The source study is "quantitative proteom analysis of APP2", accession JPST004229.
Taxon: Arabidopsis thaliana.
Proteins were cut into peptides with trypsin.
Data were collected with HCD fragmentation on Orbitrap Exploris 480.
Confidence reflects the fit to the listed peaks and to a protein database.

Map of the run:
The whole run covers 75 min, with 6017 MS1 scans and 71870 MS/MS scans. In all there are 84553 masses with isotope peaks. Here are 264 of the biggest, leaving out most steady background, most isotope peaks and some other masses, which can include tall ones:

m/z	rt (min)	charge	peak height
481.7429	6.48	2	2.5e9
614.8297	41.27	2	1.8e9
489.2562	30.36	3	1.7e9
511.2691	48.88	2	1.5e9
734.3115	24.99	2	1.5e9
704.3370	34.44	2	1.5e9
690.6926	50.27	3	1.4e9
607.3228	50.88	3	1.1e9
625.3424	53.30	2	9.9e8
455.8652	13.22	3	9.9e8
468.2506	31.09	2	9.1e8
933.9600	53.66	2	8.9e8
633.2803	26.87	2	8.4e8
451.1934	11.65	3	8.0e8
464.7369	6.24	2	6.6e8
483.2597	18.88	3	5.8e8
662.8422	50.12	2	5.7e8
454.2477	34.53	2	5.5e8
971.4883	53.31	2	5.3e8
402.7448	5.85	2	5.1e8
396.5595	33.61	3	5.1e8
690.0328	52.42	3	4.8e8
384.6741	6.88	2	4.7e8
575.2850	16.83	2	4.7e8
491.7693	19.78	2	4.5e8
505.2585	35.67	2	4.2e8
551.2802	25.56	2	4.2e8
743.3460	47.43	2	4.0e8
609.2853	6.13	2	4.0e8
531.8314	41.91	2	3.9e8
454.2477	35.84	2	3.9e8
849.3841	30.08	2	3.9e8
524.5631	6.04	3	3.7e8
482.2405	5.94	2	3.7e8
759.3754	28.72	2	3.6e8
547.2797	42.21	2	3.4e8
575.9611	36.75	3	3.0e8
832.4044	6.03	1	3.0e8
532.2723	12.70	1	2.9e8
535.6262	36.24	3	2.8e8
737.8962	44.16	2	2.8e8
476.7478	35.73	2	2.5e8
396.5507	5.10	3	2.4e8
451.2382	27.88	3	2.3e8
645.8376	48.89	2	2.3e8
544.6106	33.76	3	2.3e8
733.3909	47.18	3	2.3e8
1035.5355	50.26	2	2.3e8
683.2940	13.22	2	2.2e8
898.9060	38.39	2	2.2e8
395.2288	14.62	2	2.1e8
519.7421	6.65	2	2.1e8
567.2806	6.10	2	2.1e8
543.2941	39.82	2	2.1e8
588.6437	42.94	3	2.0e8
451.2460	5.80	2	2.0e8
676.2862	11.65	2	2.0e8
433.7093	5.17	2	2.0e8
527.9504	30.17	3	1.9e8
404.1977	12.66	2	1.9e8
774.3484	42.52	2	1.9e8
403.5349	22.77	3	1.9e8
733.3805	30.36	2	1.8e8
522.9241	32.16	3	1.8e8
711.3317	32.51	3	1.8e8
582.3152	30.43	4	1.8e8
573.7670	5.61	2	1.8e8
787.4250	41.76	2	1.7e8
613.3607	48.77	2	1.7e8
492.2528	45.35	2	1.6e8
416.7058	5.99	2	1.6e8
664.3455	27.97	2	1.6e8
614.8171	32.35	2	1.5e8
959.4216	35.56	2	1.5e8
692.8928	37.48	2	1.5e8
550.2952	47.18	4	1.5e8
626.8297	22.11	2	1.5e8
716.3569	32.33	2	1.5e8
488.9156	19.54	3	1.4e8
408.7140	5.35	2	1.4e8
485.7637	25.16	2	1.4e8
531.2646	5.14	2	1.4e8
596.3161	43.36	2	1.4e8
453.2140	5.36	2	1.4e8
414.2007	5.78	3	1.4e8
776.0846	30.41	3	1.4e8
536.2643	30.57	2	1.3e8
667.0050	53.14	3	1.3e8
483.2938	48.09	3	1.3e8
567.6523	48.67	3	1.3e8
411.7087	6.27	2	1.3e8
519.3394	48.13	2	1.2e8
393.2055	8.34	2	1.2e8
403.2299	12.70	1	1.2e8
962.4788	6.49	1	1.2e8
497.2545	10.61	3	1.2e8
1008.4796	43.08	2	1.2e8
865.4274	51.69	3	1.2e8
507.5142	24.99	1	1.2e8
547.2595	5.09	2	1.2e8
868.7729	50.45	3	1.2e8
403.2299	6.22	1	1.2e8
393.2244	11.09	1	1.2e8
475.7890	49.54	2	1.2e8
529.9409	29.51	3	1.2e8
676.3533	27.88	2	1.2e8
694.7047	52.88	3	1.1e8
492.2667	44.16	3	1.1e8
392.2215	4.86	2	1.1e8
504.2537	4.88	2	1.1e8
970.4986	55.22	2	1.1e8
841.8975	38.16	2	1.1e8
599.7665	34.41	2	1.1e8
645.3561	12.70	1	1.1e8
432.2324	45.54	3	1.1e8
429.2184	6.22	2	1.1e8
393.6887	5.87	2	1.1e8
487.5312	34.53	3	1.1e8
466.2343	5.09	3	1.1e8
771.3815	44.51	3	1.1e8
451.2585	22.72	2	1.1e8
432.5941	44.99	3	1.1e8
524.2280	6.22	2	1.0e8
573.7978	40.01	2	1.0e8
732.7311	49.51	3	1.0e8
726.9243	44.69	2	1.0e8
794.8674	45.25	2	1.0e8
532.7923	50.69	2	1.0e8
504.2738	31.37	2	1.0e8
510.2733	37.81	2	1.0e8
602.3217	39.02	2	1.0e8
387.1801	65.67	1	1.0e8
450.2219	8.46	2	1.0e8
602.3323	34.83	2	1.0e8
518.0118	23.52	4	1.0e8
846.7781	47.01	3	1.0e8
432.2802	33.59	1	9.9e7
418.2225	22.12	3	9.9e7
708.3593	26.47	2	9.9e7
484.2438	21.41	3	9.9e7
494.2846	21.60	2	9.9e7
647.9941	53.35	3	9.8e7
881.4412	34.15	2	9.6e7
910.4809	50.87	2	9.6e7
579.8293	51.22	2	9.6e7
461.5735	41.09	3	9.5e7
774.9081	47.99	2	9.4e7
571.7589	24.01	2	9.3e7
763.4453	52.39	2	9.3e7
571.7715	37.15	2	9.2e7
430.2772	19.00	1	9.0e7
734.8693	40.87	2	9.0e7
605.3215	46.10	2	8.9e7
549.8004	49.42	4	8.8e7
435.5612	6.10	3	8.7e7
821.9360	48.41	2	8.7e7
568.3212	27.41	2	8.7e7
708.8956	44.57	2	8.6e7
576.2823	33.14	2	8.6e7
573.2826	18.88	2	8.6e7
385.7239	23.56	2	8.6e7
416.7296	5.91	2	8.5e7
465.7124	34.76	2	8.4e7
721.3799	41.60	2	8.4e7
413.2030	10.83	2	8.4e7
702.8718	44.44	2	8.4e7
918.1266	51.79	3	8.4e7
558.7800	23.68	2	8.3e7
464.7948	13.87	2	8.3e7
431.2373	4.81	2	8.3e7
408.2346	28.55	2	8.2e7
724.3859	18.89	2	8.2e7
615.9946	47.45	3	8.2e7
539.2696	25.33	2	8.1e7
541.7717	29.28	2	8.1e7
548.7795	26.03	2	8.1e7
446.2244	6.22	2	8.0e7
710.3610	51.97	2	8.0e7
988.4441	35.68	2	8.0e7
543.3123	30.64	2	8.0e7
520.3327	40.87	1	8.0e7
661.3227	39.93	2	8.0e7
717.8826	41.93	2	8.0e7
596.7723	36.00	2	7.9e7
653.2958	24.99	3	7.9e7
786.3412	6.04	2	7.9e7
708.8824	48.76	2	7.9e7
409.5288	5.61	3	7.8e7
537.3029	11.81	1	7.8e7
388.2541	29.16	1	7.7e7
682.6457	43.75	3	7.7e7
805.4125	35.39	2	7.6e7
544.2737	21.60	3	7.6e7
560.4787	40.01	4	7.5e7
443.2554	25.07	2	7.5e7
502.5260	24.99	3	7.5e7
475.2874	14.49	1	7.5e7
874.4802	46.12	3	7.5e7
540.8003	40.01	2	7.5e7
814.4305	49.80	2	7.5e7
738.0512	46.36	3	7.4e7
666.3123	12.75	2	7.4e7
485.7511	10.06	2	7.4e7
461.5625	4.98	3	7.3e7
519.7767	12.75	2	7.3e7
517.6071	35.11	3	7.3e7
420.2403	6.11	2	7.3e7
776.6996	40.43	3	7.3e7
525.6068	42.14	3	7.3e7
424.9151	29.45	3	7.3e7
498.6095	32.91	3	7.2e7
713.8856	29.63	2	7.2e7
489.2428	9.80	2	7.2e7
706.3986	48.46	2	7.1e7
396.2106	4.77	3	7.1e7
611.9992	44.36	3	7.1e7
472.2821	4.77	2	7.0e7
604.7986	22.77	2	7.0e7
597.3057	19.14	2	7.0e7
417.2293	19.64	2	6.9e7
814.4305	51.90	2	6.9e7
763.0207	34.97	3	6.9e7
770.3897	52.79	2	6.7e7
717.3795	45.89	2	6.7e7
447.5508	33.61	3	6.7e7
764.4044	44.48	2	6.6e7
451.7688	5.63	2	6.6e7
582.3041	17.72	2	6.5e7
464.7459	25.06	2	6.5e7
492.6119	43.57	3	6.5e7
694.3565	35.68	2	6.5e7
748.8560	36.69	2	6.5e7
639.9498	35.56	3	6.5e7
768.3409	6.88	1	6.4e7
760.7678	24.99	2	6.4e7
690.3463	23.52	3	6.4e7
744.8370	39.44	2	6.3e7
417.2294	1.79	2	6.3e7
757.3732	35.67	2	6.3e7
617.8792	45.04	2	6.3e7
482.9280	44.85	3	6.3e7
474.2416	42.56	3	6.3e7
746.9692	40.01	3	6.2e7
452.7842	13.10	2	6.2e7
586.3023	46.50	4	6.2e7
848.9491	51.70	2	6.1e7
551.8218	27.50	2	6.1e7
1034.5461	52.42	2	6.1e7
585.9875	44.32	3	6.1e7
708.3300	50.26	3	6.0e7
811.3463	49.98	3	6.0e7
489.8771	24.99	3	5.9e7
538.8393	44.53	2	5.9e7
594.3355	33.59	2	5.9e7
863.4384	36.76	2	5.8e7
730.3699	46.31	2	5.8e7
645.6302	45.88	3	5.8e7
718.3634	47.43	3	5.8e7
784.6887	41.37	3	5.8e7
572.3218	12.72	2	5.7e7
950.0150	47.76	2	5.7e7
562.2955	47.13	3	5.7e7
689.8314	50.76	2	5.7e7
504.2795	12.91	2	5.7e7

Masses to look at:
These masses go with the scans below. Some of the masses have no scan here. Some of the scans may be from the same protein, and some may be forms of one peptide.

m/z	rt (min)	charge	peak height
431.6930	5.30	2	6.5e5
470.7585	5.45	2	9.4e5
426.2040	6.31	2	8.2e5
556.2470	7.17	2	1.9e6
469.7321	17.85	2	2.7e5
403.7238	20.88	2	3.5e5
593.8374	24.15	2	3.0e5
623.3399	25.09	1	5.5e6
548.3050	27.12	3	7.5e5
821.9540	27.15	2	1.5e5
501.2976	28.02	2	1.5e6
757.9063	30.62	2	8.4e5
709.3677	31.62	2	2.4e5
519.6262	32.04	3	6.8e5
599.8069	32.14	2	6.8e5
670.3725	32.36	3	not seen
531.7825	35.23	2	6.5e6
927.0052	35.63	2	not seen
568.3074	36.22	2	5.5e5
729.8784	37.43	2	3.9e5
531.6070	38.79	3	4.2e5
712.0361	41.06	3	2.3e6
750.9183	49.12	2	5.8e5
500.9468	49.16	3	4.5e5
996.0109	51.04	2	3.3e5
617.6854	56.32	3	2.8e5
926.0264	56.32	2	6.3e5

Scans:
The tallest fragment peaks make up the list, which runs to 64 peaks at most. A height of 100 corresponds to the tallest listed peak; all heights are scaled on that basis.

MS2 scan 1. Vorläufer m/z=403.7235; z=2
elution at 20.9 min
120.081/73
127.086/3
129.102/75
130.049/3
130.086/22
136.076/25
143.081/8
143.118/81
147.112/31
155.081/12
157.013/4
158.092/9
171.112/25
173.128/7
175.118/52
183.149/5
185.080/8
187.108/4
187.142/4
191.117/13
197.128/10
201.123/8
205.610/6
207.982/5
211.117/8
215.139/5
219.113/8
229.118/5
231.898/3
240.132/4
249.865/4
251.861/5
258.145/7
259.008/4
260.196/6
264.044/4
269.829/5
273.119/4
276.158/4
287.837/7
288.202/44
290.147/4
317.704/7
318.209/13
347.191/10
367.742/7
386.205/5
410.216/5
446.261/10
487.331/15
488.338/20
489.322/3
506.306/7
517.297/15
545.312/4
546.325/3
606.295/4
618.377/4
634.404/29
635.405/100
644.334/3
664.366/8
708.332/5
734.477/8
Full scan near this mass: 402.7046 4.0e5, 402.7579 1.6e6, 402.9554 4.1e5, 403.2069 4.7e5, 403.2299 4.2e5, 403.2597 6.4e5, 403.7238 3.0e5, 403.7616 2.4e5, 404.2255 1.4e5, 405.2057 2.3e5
Assignment: AAFAVAEK
Confidence in the match: almost certain
Peak assignments:
F immonium: 120.08
y1-H2O: 129.10
y1-NH3: 130.09
b2: 143.08
y1: 147.11
y2-H2O: 258.15
y2: 276.16
b3: 290.15
y3: 347.19
y4: 446.26
y5: 517.30
y6: 664.37

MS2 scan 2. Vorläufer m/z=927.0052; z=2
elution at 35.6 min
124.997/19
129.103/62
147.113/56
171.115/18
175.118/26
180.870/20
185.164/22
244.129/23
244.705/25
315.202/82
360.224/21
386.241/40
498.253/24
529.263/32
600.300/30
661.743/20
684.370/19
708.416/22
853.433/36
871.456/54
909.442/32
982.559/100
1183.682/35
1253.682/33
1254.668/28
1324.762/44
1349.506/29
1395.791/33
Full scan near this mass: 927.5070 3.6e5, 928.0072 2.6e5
Assignment: KDDVAAATVPAETVVAPAK
Confidence in the match: highly likely
Peak assignments:
y1-H2O: 129.10
y1: 147.11
internal-VA: 171.12
b2: 244.13
y3: 315.20
y4: 386.24
b5: 529.26
b6: 600.30
b9-H2O: 853.43
b9: 871.46
y10: 982.56
y14: 1324.76
y15: 1395.79

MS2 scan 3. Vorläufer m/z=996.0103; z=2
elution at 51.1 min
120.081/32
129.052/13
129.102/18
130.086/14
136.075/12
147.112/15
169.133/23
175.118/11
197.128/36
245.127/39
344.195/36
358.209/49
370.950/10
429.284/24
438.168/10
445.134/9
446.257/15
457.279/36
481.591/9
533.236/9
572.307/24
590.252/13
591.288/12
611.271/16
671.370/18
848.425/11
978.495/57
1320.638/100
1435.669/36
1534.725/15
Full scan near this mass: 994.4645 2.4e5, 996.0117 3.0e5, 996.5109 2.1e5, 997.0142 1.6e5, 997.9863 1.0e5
Assignment: VPFLVDPNTGVQLGDYEK
Confidence in the match: highly likely
Peak assignments:
F immonium: 120.08
y1-H2O: 129.10
y1-NH3: 130.09
Y immonium: 136.08
y1: 147.11
a2: 169.13
b2: 197.13
internal-PF: 245.13
b3: 344.20
internal-PFL: 358.21
a4: 429.28
b4: 457.28
internal-PFLVD: 572.31
y5: 611.27
b6: 671.37
y12: 1320.64
y13: 1435.67
y14: 1534.73

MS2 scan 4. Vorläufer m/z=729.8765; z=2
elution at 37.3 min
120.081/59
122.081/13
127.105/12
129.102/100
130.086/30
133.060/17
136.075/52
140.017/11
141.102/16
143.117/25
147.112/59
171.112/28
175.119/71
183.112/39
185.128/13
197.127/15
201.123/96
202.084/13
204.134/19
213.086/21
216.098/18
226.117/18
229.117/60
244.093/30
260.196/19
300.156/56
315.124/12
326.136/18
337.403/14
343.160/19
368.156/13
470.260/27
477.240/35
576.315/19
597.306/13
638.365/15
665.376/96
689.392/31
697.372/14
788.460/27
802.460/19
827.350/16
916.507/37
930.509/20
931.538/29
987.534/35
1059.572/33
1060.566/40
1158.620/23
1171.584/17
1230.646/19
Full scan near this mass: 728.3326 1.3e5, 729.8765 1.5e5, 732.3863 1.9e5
Assignment: EVDQANGGIESVIK
Confidence in the match: highly likely
Peak assignments:
y1-H2O: 129.10
y1-NH3: 130.09
y1: 147.11
a2: 201.12
b2: 229.12
y2: 260.20
internal-GIE: 300.16
b3-H2O: 326.14
internal-VDQ: 343.16
y8: 802.46
y9: 916.51
y10: 987.53

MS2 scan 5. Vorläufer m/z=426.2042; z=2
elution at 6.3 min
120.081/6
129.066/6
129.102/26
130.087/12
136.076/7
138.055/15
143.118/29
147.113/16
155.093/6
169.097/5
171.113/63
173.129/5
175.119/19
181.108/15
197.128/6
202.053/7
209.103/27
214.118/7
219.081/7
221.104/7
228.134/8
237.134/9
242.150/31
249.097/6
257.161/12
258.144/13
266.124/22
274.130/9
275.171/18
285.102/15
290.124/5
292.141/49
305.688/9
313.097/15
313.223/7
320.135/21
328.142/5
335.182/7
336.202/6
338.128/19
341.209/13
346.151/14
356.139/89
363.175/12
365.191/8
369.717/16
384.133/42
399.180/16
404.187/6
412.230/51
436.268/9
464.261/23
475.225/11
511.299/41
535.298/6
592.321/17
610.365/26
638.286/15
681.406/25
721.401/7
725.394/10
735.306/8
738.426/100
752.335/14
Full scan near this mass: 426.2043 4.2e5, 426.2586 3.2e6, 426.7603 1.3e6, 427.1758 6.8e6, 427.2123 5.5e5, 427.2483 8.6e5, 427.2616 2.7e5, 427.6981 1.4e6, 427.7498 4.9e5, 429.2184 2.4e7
Assignment: VNYANDR
Confidence in the match: highly likely
Peak assignments:
Y immonium: 136.08
y1: 175.12
b2: 214.12
y3: 404.19
y4: 475.23
y5: 638.29
y6-NH3: 735.31
y6: 752.34
Likely co-fragmented peptide: LGAVVHQK, charge 2, m/z 426.26; its peaks: y1 147.11, b2 171.11, b3 242.15, y2 275.17, y3 412.23, y4 511.30, y5 610.37, y6 681.41, y7 738.43

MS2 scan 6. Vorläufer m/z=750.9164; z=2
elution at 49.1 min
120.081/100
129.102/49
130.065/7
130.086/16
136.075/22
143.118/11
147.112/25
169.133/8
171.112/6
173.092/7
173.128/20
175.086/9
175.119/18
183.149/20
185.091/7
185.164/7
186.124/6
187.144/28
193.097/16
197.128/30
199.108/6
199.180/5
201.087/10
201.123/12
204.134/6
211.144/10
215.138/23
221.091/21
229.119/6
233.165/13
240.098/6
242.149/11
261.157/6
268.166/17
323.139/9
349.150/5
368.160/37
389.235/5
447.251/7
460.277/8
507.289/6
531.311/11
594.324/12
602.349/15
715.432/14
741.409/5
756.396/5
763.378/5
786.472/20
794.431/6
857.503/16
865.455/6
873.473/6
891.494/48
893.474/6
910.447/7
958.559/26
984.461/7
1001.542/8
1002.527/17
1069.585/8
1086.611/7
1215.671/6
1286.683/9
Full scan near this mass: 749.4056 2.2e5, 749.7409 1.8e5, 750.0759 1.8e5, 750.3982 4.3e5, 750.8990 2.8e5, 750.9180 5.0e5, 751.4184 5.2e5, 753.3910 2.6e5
Assignment: LTAEQTAALAAALEK
Confidence in the match: almost certain
Peak assignments:
y1-H2O: 129.10
y1-NH3: 130.09
y1: 147.11
a2: 187.14
b2-H2O: 197.13
b2: 215.14
b3-H2O: 268.17
y3: 389.24
y4: 460.28
y5: 531.31
y6: 602.35
y7: 715.43
y8: 786.47
y9: 857.50
y10: 958.56
y11-NH3: 1069.59
y11: 1086.61
y12: 1215.67
y13: 1286.68
Likely co-fragmented peptide: GYFIQPTVFSNVK, charge 2, m/z 750.40; its peaks: b2 221.09, b3 368.16, y4 447.25, y5 594.32, y8 891.49

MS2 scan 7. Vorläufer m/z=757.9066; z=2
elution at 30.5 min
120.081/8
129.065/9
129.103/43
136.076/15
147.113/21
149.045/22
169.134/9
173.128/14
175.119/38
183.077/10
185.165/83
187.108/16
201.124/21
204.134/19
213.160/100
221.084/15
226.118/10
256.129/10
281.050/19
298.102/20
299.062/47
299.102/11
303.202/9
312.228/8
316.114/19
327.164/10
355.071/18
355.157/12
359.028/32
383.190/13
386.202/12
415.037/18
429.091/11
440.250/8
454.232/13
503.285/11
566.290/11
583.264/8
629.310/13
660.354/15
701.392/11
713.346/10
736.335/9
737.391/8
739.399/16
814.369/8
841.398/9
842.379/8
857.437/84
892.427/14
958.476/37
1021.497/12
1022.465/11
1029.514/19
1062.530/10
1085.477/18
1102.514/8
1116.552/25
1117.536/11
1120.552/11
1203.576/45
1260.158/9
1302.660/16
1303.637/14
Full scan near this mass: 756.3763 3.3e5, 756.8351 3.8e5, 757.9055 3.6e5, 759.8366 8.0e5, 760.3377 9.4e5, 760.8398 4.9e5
Assignment: LVVSSATPQEVEQK
Confidence in the match: almost certain
Peak assignments:
y1-H2O: 129.10
y1: 147.11
a2: 185.17
b2: 213.16
b3: 312.23
internal-TPQ: 327.16
y3-H2O: 386.20
internal-PQEV: 454.23
y4: 503.29
y7: 857.44
y8: 958.48
y9: 1029.51
y10: 1116.55
y11: 1203.58
y12: 1302.66

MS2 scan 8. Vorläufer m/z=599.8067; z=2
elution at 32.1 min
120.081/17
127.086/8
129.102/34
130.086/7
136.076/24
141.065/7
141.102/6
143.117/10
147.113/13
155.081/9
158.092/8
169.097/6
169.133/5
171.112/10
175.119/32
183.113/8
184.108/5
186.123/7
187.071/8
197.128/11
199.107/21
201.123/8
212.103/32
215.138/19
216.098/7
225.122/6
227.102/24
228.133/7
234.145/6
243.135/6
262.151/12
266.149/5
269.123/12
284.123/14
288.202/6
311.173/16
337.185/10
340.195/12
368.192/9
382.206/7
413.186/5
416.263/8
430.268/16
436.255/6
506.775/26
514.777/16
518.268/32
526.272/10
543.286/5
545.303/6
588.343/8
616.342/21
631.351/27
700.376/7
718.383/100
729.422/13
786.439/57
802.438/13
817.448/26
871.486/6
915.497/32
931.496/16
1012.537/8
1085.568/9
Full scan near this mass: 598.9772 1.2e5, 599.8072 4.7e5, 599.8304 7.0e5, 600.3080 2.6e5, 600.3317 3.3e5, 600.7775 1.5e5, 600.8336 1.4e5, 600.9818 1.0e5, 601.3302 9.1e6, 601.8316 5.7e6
Assignment: ADPEGLAEIQR
Confidence in the match: almost certain
Peak assignments:
y1-NH3: 158.09
y1: 175.12
b2: 187.07
b3: 284.12
y3: 416.26
y9^2+: 506.78
y4: 545.30
y5: 616.34
y6: 729.42
y7: 786.44
y8: 915.50
y9: 1012.54
Likely co-fragmented peptide: IGPNVSISANAR, charge 2, m/z 599.83; its peaks: b2 171.11, b4 382.21, y5 518.27, y6 631.35, y7 718.38, y8 817.45, y9 931.50, y11 1085.57

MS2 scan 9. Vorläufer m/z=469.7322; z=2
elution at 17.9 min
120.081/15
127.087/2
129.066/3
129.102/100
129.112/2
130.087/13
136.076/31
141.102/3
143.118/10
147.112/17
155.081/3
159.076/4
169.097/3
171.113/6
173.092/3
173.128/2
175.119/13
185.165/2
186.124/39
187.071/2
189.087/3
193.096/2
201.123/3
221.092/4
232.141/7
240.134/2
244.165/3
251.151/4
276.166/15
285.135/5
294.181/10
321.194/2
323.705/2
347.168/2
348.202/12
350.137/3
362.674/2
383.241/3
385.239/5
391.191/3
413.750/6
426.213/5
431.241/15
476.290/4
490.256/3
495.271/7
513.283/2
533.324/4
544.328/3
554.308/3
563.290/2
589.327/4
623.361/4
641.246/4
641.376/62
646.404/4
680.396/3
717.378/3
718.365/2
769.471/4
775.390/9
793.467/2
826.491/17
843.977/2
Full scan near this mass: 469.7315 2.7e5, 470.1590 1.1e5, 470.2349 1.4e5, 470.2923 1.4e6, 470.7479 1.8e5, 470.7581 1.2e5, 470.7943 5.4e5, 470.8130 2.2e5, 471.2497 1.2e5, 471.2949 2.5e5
Assignment: YGEVVDTR
Confidence in the match: almost certain
Peak assignments:
R immonium: 129.11
Y immonium: 136.08
y1: 175.12
a2: 193.10
b2: 221.09
y2: 276.17
b3: 350.14
y3: 391.19
y4: 490.26
y5: 589.33
y6: 718.37
y7: 775.39

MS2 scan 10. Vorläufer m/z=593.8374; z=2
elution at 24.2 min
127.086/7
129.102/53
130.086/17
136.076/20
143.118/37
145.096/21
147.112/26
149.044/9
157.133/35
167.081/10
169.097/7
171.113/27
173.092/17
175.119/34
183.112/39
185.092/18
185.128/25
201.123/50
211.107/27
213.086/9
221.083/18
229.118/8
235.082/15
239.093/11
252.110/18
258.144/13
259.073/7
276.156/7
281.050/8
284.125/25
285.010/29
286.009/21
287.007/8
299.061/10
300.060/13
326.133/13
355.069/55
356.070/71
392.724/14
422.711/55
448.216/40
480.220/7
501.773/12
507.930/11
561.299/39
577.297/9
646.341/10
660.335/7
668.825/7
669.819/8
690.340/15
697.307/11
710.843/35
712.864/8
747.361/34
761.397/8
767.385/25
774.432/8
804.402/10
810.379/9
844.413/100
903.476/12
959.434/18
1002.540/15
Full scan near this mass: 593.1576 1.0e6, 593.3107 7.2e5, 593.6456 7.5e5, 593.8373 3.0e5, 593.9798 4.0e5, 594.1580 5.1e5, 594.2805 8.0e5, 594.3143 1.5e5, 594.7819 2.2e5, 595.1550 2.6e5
Assignment: AIVEKLEQEK
Confidence in the match: highly likely
Peak assignments:
y1-H2O: 129.10
y1-NH3: 130.09
y1: 147.11
a2: 157.13
b2: 185.13
y2-H2O: 258.14
y2: 276.16
y8^2+: 501.77
y5: 646.34
y6: 774.43
y7: 903.48
y8: 1002.54

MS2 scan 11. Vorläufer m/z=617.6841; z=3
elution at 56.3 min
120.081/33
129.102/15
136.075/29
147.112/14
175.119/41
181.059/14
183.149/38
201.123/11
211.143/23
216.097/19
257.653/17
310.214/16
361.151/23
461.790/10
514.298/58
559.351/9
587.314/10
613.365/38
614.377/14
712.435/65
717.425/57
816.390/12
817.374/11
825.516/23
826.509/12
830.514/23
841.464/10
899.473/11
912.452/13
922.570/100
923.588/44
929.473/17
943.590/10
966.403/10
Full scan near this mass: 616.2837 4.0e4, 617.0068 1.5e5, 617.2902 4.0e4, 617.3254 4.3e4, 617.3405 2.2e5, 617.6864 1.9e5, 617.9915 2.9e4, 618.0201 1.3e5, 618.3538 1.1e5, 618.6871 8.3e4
Assignment: VNM[Oxidation]ILDNLPLVVPIER
Confidence in the match: almost certain
Peak assignments:
y1: 175.12
internal-LP-CO: 183.15
internal-LP: 211.14
y4^2+: 257.65
internal-PLV: 310.21
b3: 361.15
y8^2+: 461.79
y4: 514.30
b5: 587.31
y5: 613.37
y6: 712.44
b7: 816.39
y7: 825.52
b8-NH3: 912.45
y8: 922.57
b8: 929.47

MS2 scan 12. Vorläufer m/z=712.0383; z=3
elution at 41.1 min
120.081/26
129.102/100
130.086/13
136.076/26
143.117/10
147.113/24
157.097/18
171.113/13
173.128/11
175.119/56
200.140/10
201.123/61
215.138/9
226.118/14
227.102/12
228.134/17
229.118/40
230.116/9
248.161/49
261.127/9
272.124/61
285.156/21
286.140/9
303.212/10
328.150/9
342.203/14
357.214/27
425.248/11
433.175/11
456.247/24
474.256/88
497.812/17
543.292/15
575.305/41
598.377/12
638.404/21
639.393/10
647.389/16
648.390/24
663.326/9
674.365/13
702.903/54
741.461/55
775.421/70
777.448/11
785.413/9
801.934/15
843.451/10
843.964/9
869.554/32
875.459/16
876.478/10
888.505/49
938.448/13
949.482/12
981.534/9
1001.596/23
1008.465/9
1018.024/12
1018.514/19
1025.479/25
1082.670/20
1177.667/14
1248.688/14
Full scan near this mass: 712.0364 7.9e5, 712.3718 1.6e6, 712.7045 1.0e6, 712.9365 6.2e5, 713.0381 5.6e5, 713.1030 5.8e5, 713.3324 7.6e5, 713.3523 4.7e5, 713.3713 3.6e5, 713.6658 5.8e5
Assignment: VGDIM[Oxidation]TEENKLITVTPETK
Confidence in the match: almost certain
Peak assignments:
a2: 129.10
y1-NH3: 130.09
y1: 147.11
b2: 157.10
internal-TV-CO: 173.13
internal-TV: 201.12
internal-IT: 215.14
internal-PE: 227.10
y4-NH3^2+: 229.12
y2: 248.16
internal-IM[Oxidation]: 261.13
b3: 272.12
internal-GDI: 286.14
internal-TPE: 328.15
internal-GDIM[Oxidation]: 433.18
y4-H2O: 456.25
y4: 474.26
y5: 575.31
y7: 775.42
y14^2+: 801.93
y15-CH4SO^2+: 843.45
y15^2+: 875.46
y8: 888.51
y9: 1001.60
y18^2+: 1018.02

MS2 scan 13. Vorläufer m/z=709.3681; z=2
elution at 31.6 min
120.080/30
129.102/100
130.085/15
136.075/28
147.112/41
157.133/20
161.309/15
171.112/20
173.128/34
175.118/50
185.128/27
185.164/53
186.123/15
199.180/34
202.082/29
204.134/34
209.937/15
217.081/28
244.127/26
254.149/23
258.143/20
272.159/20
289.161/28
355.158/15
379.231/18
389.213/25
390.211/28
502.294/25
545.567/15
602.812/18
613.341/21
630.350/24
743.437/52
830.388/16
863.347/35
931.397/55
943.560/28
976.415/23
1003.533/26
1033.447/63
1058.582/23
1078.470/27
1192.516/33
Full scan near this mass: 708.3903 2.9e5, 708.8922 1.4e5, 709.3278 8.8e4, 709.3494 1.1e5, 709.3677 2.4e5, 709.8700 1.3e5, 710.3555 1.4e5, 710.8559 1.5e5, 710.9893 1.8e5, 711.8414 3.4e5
Assignment: SNGTDTVLQLNQK
Confidence in the match: almost certain
Peak assignments:
y1-H2O: 129.10
y1-NH3: 130.09
y1: 147.11
b2: 202.08
y2-NH3: 258.14
y3: 389.21
y4: 502.29
y5: 630.35
y6: 743.44
y8: 943.56
y9: 1058.58

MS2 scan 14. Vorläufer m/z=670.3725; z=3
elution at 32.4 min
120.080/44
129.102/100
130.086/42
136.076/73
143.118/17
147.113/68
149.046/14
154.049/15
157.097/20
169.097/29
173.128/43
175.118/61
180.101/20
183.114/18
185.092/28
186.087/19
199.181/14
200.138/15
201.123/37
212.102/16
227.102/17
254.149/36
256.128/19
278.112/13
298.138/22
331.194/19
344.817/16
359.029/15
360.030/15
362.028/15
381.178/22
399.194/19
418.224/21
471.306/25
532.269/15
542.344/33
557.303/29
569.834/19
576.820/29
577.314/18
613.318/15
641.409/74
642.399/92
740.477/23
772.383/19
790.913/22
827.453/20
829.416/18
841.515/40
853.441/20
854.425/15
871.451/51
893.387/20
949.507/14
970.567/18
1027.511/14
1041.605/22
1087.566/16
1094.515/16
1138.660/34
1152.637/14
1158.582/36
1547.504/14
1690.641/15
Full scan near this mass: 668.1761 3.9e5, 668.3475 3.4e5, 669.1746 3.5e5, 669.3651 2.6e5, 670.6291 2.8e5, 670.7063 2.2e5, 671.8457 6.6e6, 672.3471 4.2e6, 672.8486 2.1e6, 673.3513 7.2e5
Compared with scan 2, the neutral mass is about 156.10 Da heavier. Shared peaks include scan 2's b9. Moved by the same mass: scan 2's y3 to 471.31 (y4 here), y4 to 542.34 (y5 here), y10 to 1138.66 (y11 here).
Assignment: KDDVAAATVPAETVVAPAKR
Confidence in the match: almost certain
Peak assignments:
y1: 175.12
b2-NH3: 227.10
b5-H2O^2+: 256.13
internal-PAE: 298.14
y4: 471.31
y5: 542.34
y11^2+: 569.83
y6: 641.41
y7: 740.48
b8: 772.38
y8: 841.52
b9-H2O: 853.44
b9-NH3: 854.43
b9: 871.45
y9: 970.57
y10: 1041.61
y11: 1138.66

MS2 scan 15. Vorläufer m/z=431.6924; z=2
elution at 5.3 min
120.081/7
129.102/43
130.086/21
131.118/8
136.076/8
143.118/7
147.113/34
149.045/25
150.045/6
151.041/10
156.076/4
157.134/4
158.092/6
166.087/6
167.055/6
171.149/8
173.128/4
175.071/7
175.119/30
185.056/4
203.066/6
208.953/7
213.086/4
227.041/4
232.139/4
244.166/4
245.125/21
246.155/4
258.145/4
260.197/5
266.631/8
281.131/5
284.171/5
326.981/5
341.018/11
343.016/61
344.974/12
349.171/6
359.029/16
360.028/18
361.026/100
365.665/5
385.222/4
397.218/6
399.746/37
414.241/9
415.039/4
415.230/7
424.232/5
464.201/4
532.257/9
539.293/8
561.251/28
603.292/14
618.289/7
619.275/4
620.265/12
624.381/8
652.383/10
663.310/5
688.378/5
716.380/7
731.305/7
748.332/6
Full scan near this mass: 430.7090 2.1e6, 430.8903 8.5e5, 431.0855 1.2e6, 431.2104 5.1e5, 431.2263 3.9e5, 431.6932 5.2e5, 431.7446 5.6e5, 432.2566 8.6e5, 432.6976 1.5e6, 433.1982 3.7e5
Assignment: DSVPDSDK
Confidence in the match: almost certain
Peak assignments:
y1-H2O: 129.10
y1-NH3: 130.09
y1: 147.11
a2: 175.07
b2-H2O: 185.06
b2: 203.07
y5^2+: 281.13
y3: 349.17
y7-NH3^2+: 365.67
y4: 464.20
y5: 561.25

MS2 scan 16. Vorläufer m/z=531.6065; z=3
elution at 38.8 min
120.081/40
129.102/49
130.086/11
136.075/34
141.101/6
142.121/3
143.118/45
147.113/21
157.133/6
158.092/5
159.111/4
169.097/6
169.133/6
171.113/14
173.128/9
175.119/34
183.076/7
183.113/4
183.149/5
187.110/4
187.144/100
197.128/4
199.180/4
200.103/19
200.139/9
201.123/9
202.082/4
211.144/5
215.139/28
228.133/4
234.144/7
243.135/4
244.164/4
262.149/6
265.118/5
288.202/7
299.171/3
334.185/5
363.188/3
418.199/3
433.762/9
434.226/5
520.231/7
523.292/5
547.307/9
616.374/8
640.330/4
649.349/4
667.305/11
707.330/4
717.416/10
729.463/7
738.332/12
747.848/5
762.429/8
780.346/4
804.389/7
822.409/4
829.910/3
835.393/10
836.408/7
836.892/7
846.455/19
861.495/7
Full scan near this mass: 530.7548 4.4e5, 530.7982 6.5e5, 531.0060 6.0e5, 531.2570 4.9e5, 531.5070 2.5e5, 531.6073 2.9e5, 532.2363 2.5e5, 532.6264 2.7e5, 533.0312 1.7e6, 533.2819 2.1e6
Assignment: AKFPLNSPAFEESR
Confidence in the match: almost certain
Peak assignments:
F immonium: 120.08
y1-NH3: 158.09
y1: 175.12
b2-NH3: 183.11
b2: 200.14
y2: 262.15
y7^2+: 418.20
y4: 520.23
y5: 667.31
y6: 738.33
y7: 835.39
Likely co-fragmented peptide: TLEGLIAESK, charge 2, m/z 530.80; its peaks: y1 147.11, b2 215.14, y2 234.14, y3 363.19, y4 434.23, y5 547.31, y7 717.42, y8 846.46

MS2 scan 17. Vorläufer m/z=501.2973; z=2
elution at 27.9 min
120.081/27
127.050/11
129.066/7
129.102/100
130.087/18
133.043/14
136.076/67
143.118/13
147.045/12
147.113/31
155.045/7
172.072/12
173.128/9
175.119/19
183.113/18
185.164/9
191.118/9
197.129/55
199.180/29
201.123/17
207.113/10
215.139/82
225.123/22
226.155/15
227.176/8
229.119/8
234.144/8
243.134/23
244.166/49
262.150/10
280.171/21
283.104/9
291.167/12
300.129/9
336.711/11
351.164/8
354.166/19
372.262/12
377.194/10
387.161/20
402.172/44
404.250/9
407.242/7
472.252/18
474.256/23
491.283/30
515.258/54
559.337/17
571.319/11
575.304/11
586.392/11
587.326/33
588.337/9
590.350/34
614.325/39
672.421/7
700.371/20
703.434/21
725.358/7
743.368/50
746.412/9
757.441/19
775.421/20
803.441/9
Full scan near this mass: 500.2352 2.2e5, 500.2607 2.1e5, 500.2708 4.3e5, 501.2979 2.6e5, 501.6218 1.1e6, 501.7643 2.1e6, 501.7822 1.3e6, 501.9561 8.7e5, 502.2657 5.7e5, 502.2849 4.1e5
Against scan 12, the neutral mass is about 1132.51 Da lighter. Shared peaks include scan 12's y1, y4, y5 and y7.
Assignment: LITVTPETK
Confidence in the match: highly likely
Peak assignments:
y1-H2O: 129.10
y1-NH3: 130.09
y1: 147.11
a2: 199.18
b2: 227.18
y4-NH3^2+: 229.12
y4: 474.26
y5: 575.30
y7: 775.42
Likely co-fragmented peptide: GNQLVSLGSK, charge 2, m/z 501.78; its peaks: b2 172.07, y2 234.14, y3 291.17, b3 300.13, y4 404.25, y5 491.28, y6 590.35, y7 703.43

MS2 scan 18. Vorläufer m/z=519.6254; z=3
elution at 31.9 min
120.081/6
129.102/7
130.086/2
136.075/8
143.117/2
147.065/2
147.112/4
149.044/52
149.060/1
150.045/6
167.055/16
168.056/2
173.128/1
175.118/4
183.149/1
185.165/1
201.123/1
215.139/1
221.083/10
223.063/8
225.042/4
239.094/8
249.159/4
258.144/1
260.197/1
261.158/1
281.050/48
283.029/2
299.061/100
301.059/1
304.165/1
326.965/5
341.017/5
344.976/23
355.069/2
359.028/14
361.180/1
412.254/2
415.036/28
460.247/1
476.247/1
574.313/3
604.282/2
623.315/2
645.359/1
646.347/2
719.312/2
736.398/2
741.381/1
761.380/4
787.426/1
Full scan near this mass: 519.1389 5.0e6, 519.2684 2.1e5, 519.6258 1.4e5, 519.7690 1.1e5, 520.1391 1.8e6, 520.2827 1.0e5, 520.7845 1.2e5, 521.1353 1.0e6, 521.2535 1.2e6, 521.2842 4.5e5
Assignment: KSTSVAPVAANVGDLK
Confidence in the match: highly likely
Peak assignments:
y1-H2O: 129.10
y1-NH3: 130.09
y1: 147.11
y2: 260.20
b6: 574.31
y6: 645.36
y8: 787.43
Likely co-fragmented peptide: FGVIYGGAQK, charge 2, m/z 520.28; its peaks: b3 304.17, y5 460.25, y6 623.32, y7 736.40

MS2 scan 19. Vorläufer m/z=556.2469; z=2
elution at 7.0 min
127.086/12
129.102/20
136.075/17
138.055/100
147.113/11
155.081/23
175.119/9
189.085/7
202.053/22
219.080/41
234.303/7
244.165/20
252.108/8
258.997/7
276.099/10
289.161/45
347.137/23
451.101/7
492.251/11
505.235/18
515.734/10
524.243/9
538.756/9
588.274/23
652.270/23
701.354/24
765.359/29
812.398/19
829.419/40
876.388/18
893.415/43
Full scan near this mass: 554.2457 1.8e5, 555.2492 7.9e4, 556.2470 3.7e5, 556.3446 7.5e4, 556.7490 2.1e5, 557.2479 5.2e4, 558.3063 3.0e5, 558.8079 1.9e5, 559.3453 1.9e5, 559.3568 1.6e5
Assignment: AM[Oxidation]QLM[Oxidation]TDNR
Confidence in the match: almost certain
Peak assignments:
b2-CH4SO: 155.08
y1: 175.12
b2: 219.08
y2: 289.16
b3: 347.14
y4: 505.24
y5-CH4SO: 588.27
y5: 652.27
y6-CH4SO: 701.35
y6: 765.36
y7-CH4SO: 829.42
y7-NH3: 876.39
y7: 893.42

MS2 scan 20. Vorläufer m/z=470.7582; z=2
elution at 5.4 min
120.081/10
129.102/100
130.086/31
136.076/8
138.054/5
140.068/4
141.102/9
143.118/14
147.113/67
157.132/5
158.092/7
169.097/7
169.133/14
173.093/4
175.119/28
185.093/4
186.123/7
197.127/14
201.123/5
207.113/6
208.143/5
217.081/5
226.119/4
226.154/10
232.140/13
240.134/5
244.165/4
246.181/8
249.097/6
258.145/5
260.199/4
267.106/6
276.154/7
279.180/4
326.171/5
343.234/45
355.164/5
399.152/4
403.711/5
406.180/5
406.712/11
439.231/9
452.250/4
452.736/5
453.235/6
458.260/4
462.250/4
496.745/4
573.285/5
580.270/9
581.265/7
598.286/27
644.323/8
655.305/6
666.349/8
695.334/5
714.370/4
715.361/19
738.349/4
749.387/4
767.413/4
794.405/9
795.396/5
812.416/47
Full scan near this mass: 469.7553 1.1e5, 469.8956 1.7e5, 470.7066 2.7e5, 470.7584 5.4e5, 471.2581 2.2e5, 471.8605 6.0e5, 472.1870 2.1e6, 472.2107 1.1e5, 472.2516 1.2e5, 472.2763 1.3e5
Assignment: KPAADDPVK
Confidence in the match: almost certain
Peak assignments:
y1-H2O: 129.10
y1-NH3: 130.09
internal-PA-CO: 141.10
y1: 147.11
internal-PA: 169.10
internal-PV-CO: 169.13
internal-PV: 197.13
b2-H2O: 208.14
b2: 226.15
internal-PAA: 240.13
y2: 246.18
b3-H2O: 279.18
y3: 343.23
internal-PAAD: 355.16
internal-ADDP: 399.15
y8^2+: 406.71
y4: 458.26
parent-NH3^2+: 462.25
y5: 573.29
b6-H2O: 580.27
b6-NH3: 581.27
b6: 598.29
y6: 644.32
b7: 695.33
y7: 715.36
b8: 794.41
y8-NH3: 795.40
y8: 812.42

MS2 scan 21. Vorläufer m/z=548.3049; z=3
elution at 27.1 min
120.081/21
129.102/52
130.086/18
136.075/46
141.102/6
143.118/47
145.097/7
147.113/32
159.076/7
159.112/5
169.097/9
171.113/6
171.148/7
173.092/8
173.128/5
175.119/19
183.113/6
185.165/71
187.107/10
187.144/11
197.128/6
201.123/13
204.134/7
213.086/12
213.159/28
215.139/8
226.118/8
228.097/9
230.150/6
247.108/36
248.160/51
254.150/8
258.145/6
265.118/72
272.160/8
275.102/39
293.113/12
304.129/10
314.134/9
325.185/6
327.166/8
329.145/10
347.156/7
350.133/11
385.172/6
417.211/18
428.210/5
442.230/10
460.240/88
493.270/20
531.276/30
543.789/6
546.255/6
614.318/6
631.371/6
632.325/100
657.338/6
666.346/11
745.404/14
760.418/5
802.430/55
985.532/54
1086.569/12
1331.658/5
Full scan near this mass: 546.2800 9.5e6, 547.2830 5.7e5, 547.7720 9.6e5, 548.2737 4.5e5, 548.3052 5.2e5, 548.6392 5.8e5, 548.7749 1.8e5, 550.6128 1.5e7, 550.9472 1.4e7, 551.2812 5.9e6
Relative to scan 7, the neutral mass is about 128.09 Da heavier. The peaks in common include scan 7's b2 and y1. Moved by the same mass: scan 7's y4 to 631.37 (y5 here), y7 to 985.53 (y8 here), y8 to 1086.57 (y9 here), y11 to 1331.66 (y12 here).
Assignment: LVVSSATPQEVEQKK
Confidence in the match: almost certain
Peak assignments:
y1-H2O: 129.10
y1-NH3: 130.09
y1: 147.11
a2: 185.17
b2: 213.16
y4-NH3^2+: 258.15
internal-TPQ: 327.17
internal-SSAT: 347.16
y8^2+: 493.27
y9^2+: 543.79
y11-NH3^2+: 614.32
y5: 631.37
y12-H2O^2+: 657.34
y12^2+: 666.35
y6: 760.42
y8: 985.53
y9: 1086.57
y12: 1331.66

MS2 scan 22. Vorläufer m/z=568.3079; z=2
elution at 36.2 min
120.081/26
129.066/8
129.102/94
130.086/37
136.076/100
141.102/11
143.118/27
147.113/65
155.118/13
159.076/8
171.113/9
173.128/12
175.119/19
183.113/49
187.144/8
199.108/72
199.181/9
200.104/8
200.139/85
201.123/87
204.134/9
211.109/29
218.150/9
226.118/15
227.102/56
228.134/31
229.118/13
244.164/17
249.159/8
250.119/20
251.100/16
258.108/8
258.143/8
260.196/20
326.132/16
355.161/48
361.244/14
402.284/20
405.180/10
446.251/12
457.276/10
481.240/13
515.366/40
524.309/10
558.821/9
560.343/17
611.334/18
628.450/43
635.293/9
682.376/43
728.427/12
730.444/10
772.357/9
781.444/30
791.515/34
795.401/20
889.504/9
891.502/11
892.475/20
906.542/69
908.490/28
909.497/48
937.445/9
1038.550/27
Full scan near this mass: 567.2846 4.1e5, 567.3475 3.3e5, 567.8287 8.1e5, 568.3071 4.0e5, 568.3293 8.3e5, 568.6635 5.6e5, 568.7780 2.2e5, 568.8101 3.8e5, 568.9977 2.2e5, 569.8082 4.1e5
Assignment: NILTNVYGNK
Confidence in the match: highly likely
Peak assignments:
y1-H2O: 129.10
y1-NH3: 130.09
Y immonium: 136.08
y1: 147.11
a2: 200.14
b2-NH3: 211.11
b2: 228.13
y4: 481.24
y7: 795.40
y8: 908.49

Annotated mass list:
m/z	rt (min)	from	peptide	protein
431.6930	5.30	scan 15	DSVPDSDK	UGT89C1
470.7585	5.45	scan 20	KPAADDPVK	chorismate mutase (A0A7G2FDR8)
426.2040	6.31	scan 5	VNYANDR	RBG3
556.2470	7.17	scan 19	AM[Oxidation]QLM[Oxidation]TDNR	chorismate mutase (A0A7G2FDR8)
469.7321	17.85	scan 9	YGEVVDTR	RBG3
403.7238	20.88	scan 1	AAFAVAEK	OST1A (or a close relative)
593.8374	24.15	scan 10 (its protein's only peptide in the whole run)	AIVEKLEQEK	F13K9.23 (rests on one peptide)
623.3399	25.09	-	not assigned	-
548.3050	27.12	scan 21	LVVSSATPQEVEQKK	chorismate mutase (A0A7G2FDR8)
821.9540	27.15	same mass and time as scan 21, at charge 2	LVVSSATPQEVEQKK	chorismate mutase (A0A7G2FDR8)
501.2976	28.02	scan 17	LITVTPETK	chorismate mutase (A0A7G2FDR8)
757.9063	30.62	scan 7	LVVSSATPQEVEQK	chorismate mutase (A0A7G2FDR8)
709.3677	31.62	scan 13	SNGTDTVLQLNQK	MIC60
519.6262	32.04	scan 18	KSTSVAPVAANVGDLK	At1g48610
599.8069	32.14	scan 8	ADPEGLAEIQR	Zinc-binding dehydrogenase, putative (Q8LBA4)
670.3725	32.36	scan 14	KDDVAAATVPAETVVAPAKR	At1g48610
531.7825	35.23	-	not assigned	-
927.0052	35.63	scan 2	KDDVAAATVPAETVVAPAK	At1g48610
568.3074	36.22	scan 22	NILTNVYGNK	CLD1
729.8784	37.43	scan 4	EVDQANGGIESVIK	MIC60
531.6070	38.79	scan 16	AKFPLNSPAFEESR	chorismate mutase (A0A7G2FDR8)
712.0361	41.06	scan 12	VGDIM[Oxidation]TEENKLITVTPETK	chorismate mutase (A0A7G2FDR8)
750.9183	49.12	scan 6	LTAEQTAALAAALEK	UGT89C1
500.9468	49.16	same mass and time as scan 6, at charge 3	LTAEQTAALAAALEK	UGT89C1
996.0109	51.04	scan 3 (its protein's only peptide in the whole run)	VPFLVDPNTGVQLGDYEK	hypothetical protein (A0A7G2EYL9) (rests on one peptide)
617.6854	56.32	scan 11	VNM[Oxidation]ILDNLPLVVPIER	chorismate mutase (A0A7G2FDR8) (or a close relative)
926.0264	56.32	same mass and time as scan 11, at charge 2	VNM[Oxidation]ILDNLPLVVPIER	chorismate mutase (A0A7G2FDR8) (or a close relative)

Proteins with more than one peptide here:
- Scans 2, 14 and 18: 3 peptides of Putative DNA-binding protein At1g48610 (At1g48610, Q94AD1). These scans cover residues 125-144 and 163-178 of its 212 residues.
- Scans 4 and 13: 2 peptides of MICOS complex subunit MIC60, mitochondrial (MIC60, Q9ASV5). These scans cover residues 527-539 and 576-589 of its 650 residues.
- Scans 5 and 9: 2 peptides of Glycine-rich RNA-binding protein 3, mitochondrial (RBG3, Q9FNR1). These scans cover residues 63-70 and 113-119 of its 309 residues.
- Scans 6 and 15: 2 peptides of Flavonol 7-O-rhamnosyltransferase (UGT89C1, Q9LNE6). These scans cover residues 254-268 and 379-386 of its 435 residues.
- Scans 7, 11, 12, 16, 17, 19, 20 and 21: 8 peptides of chorismate mutase (AT9943_LOCUS18837, A0A7G2FDR8). These scans cover residues 41-54, 412-430, 434-442, 621-636, 723-737 and 965-973 of its 1133 residues. 1 of the peptides could also come from a close relative.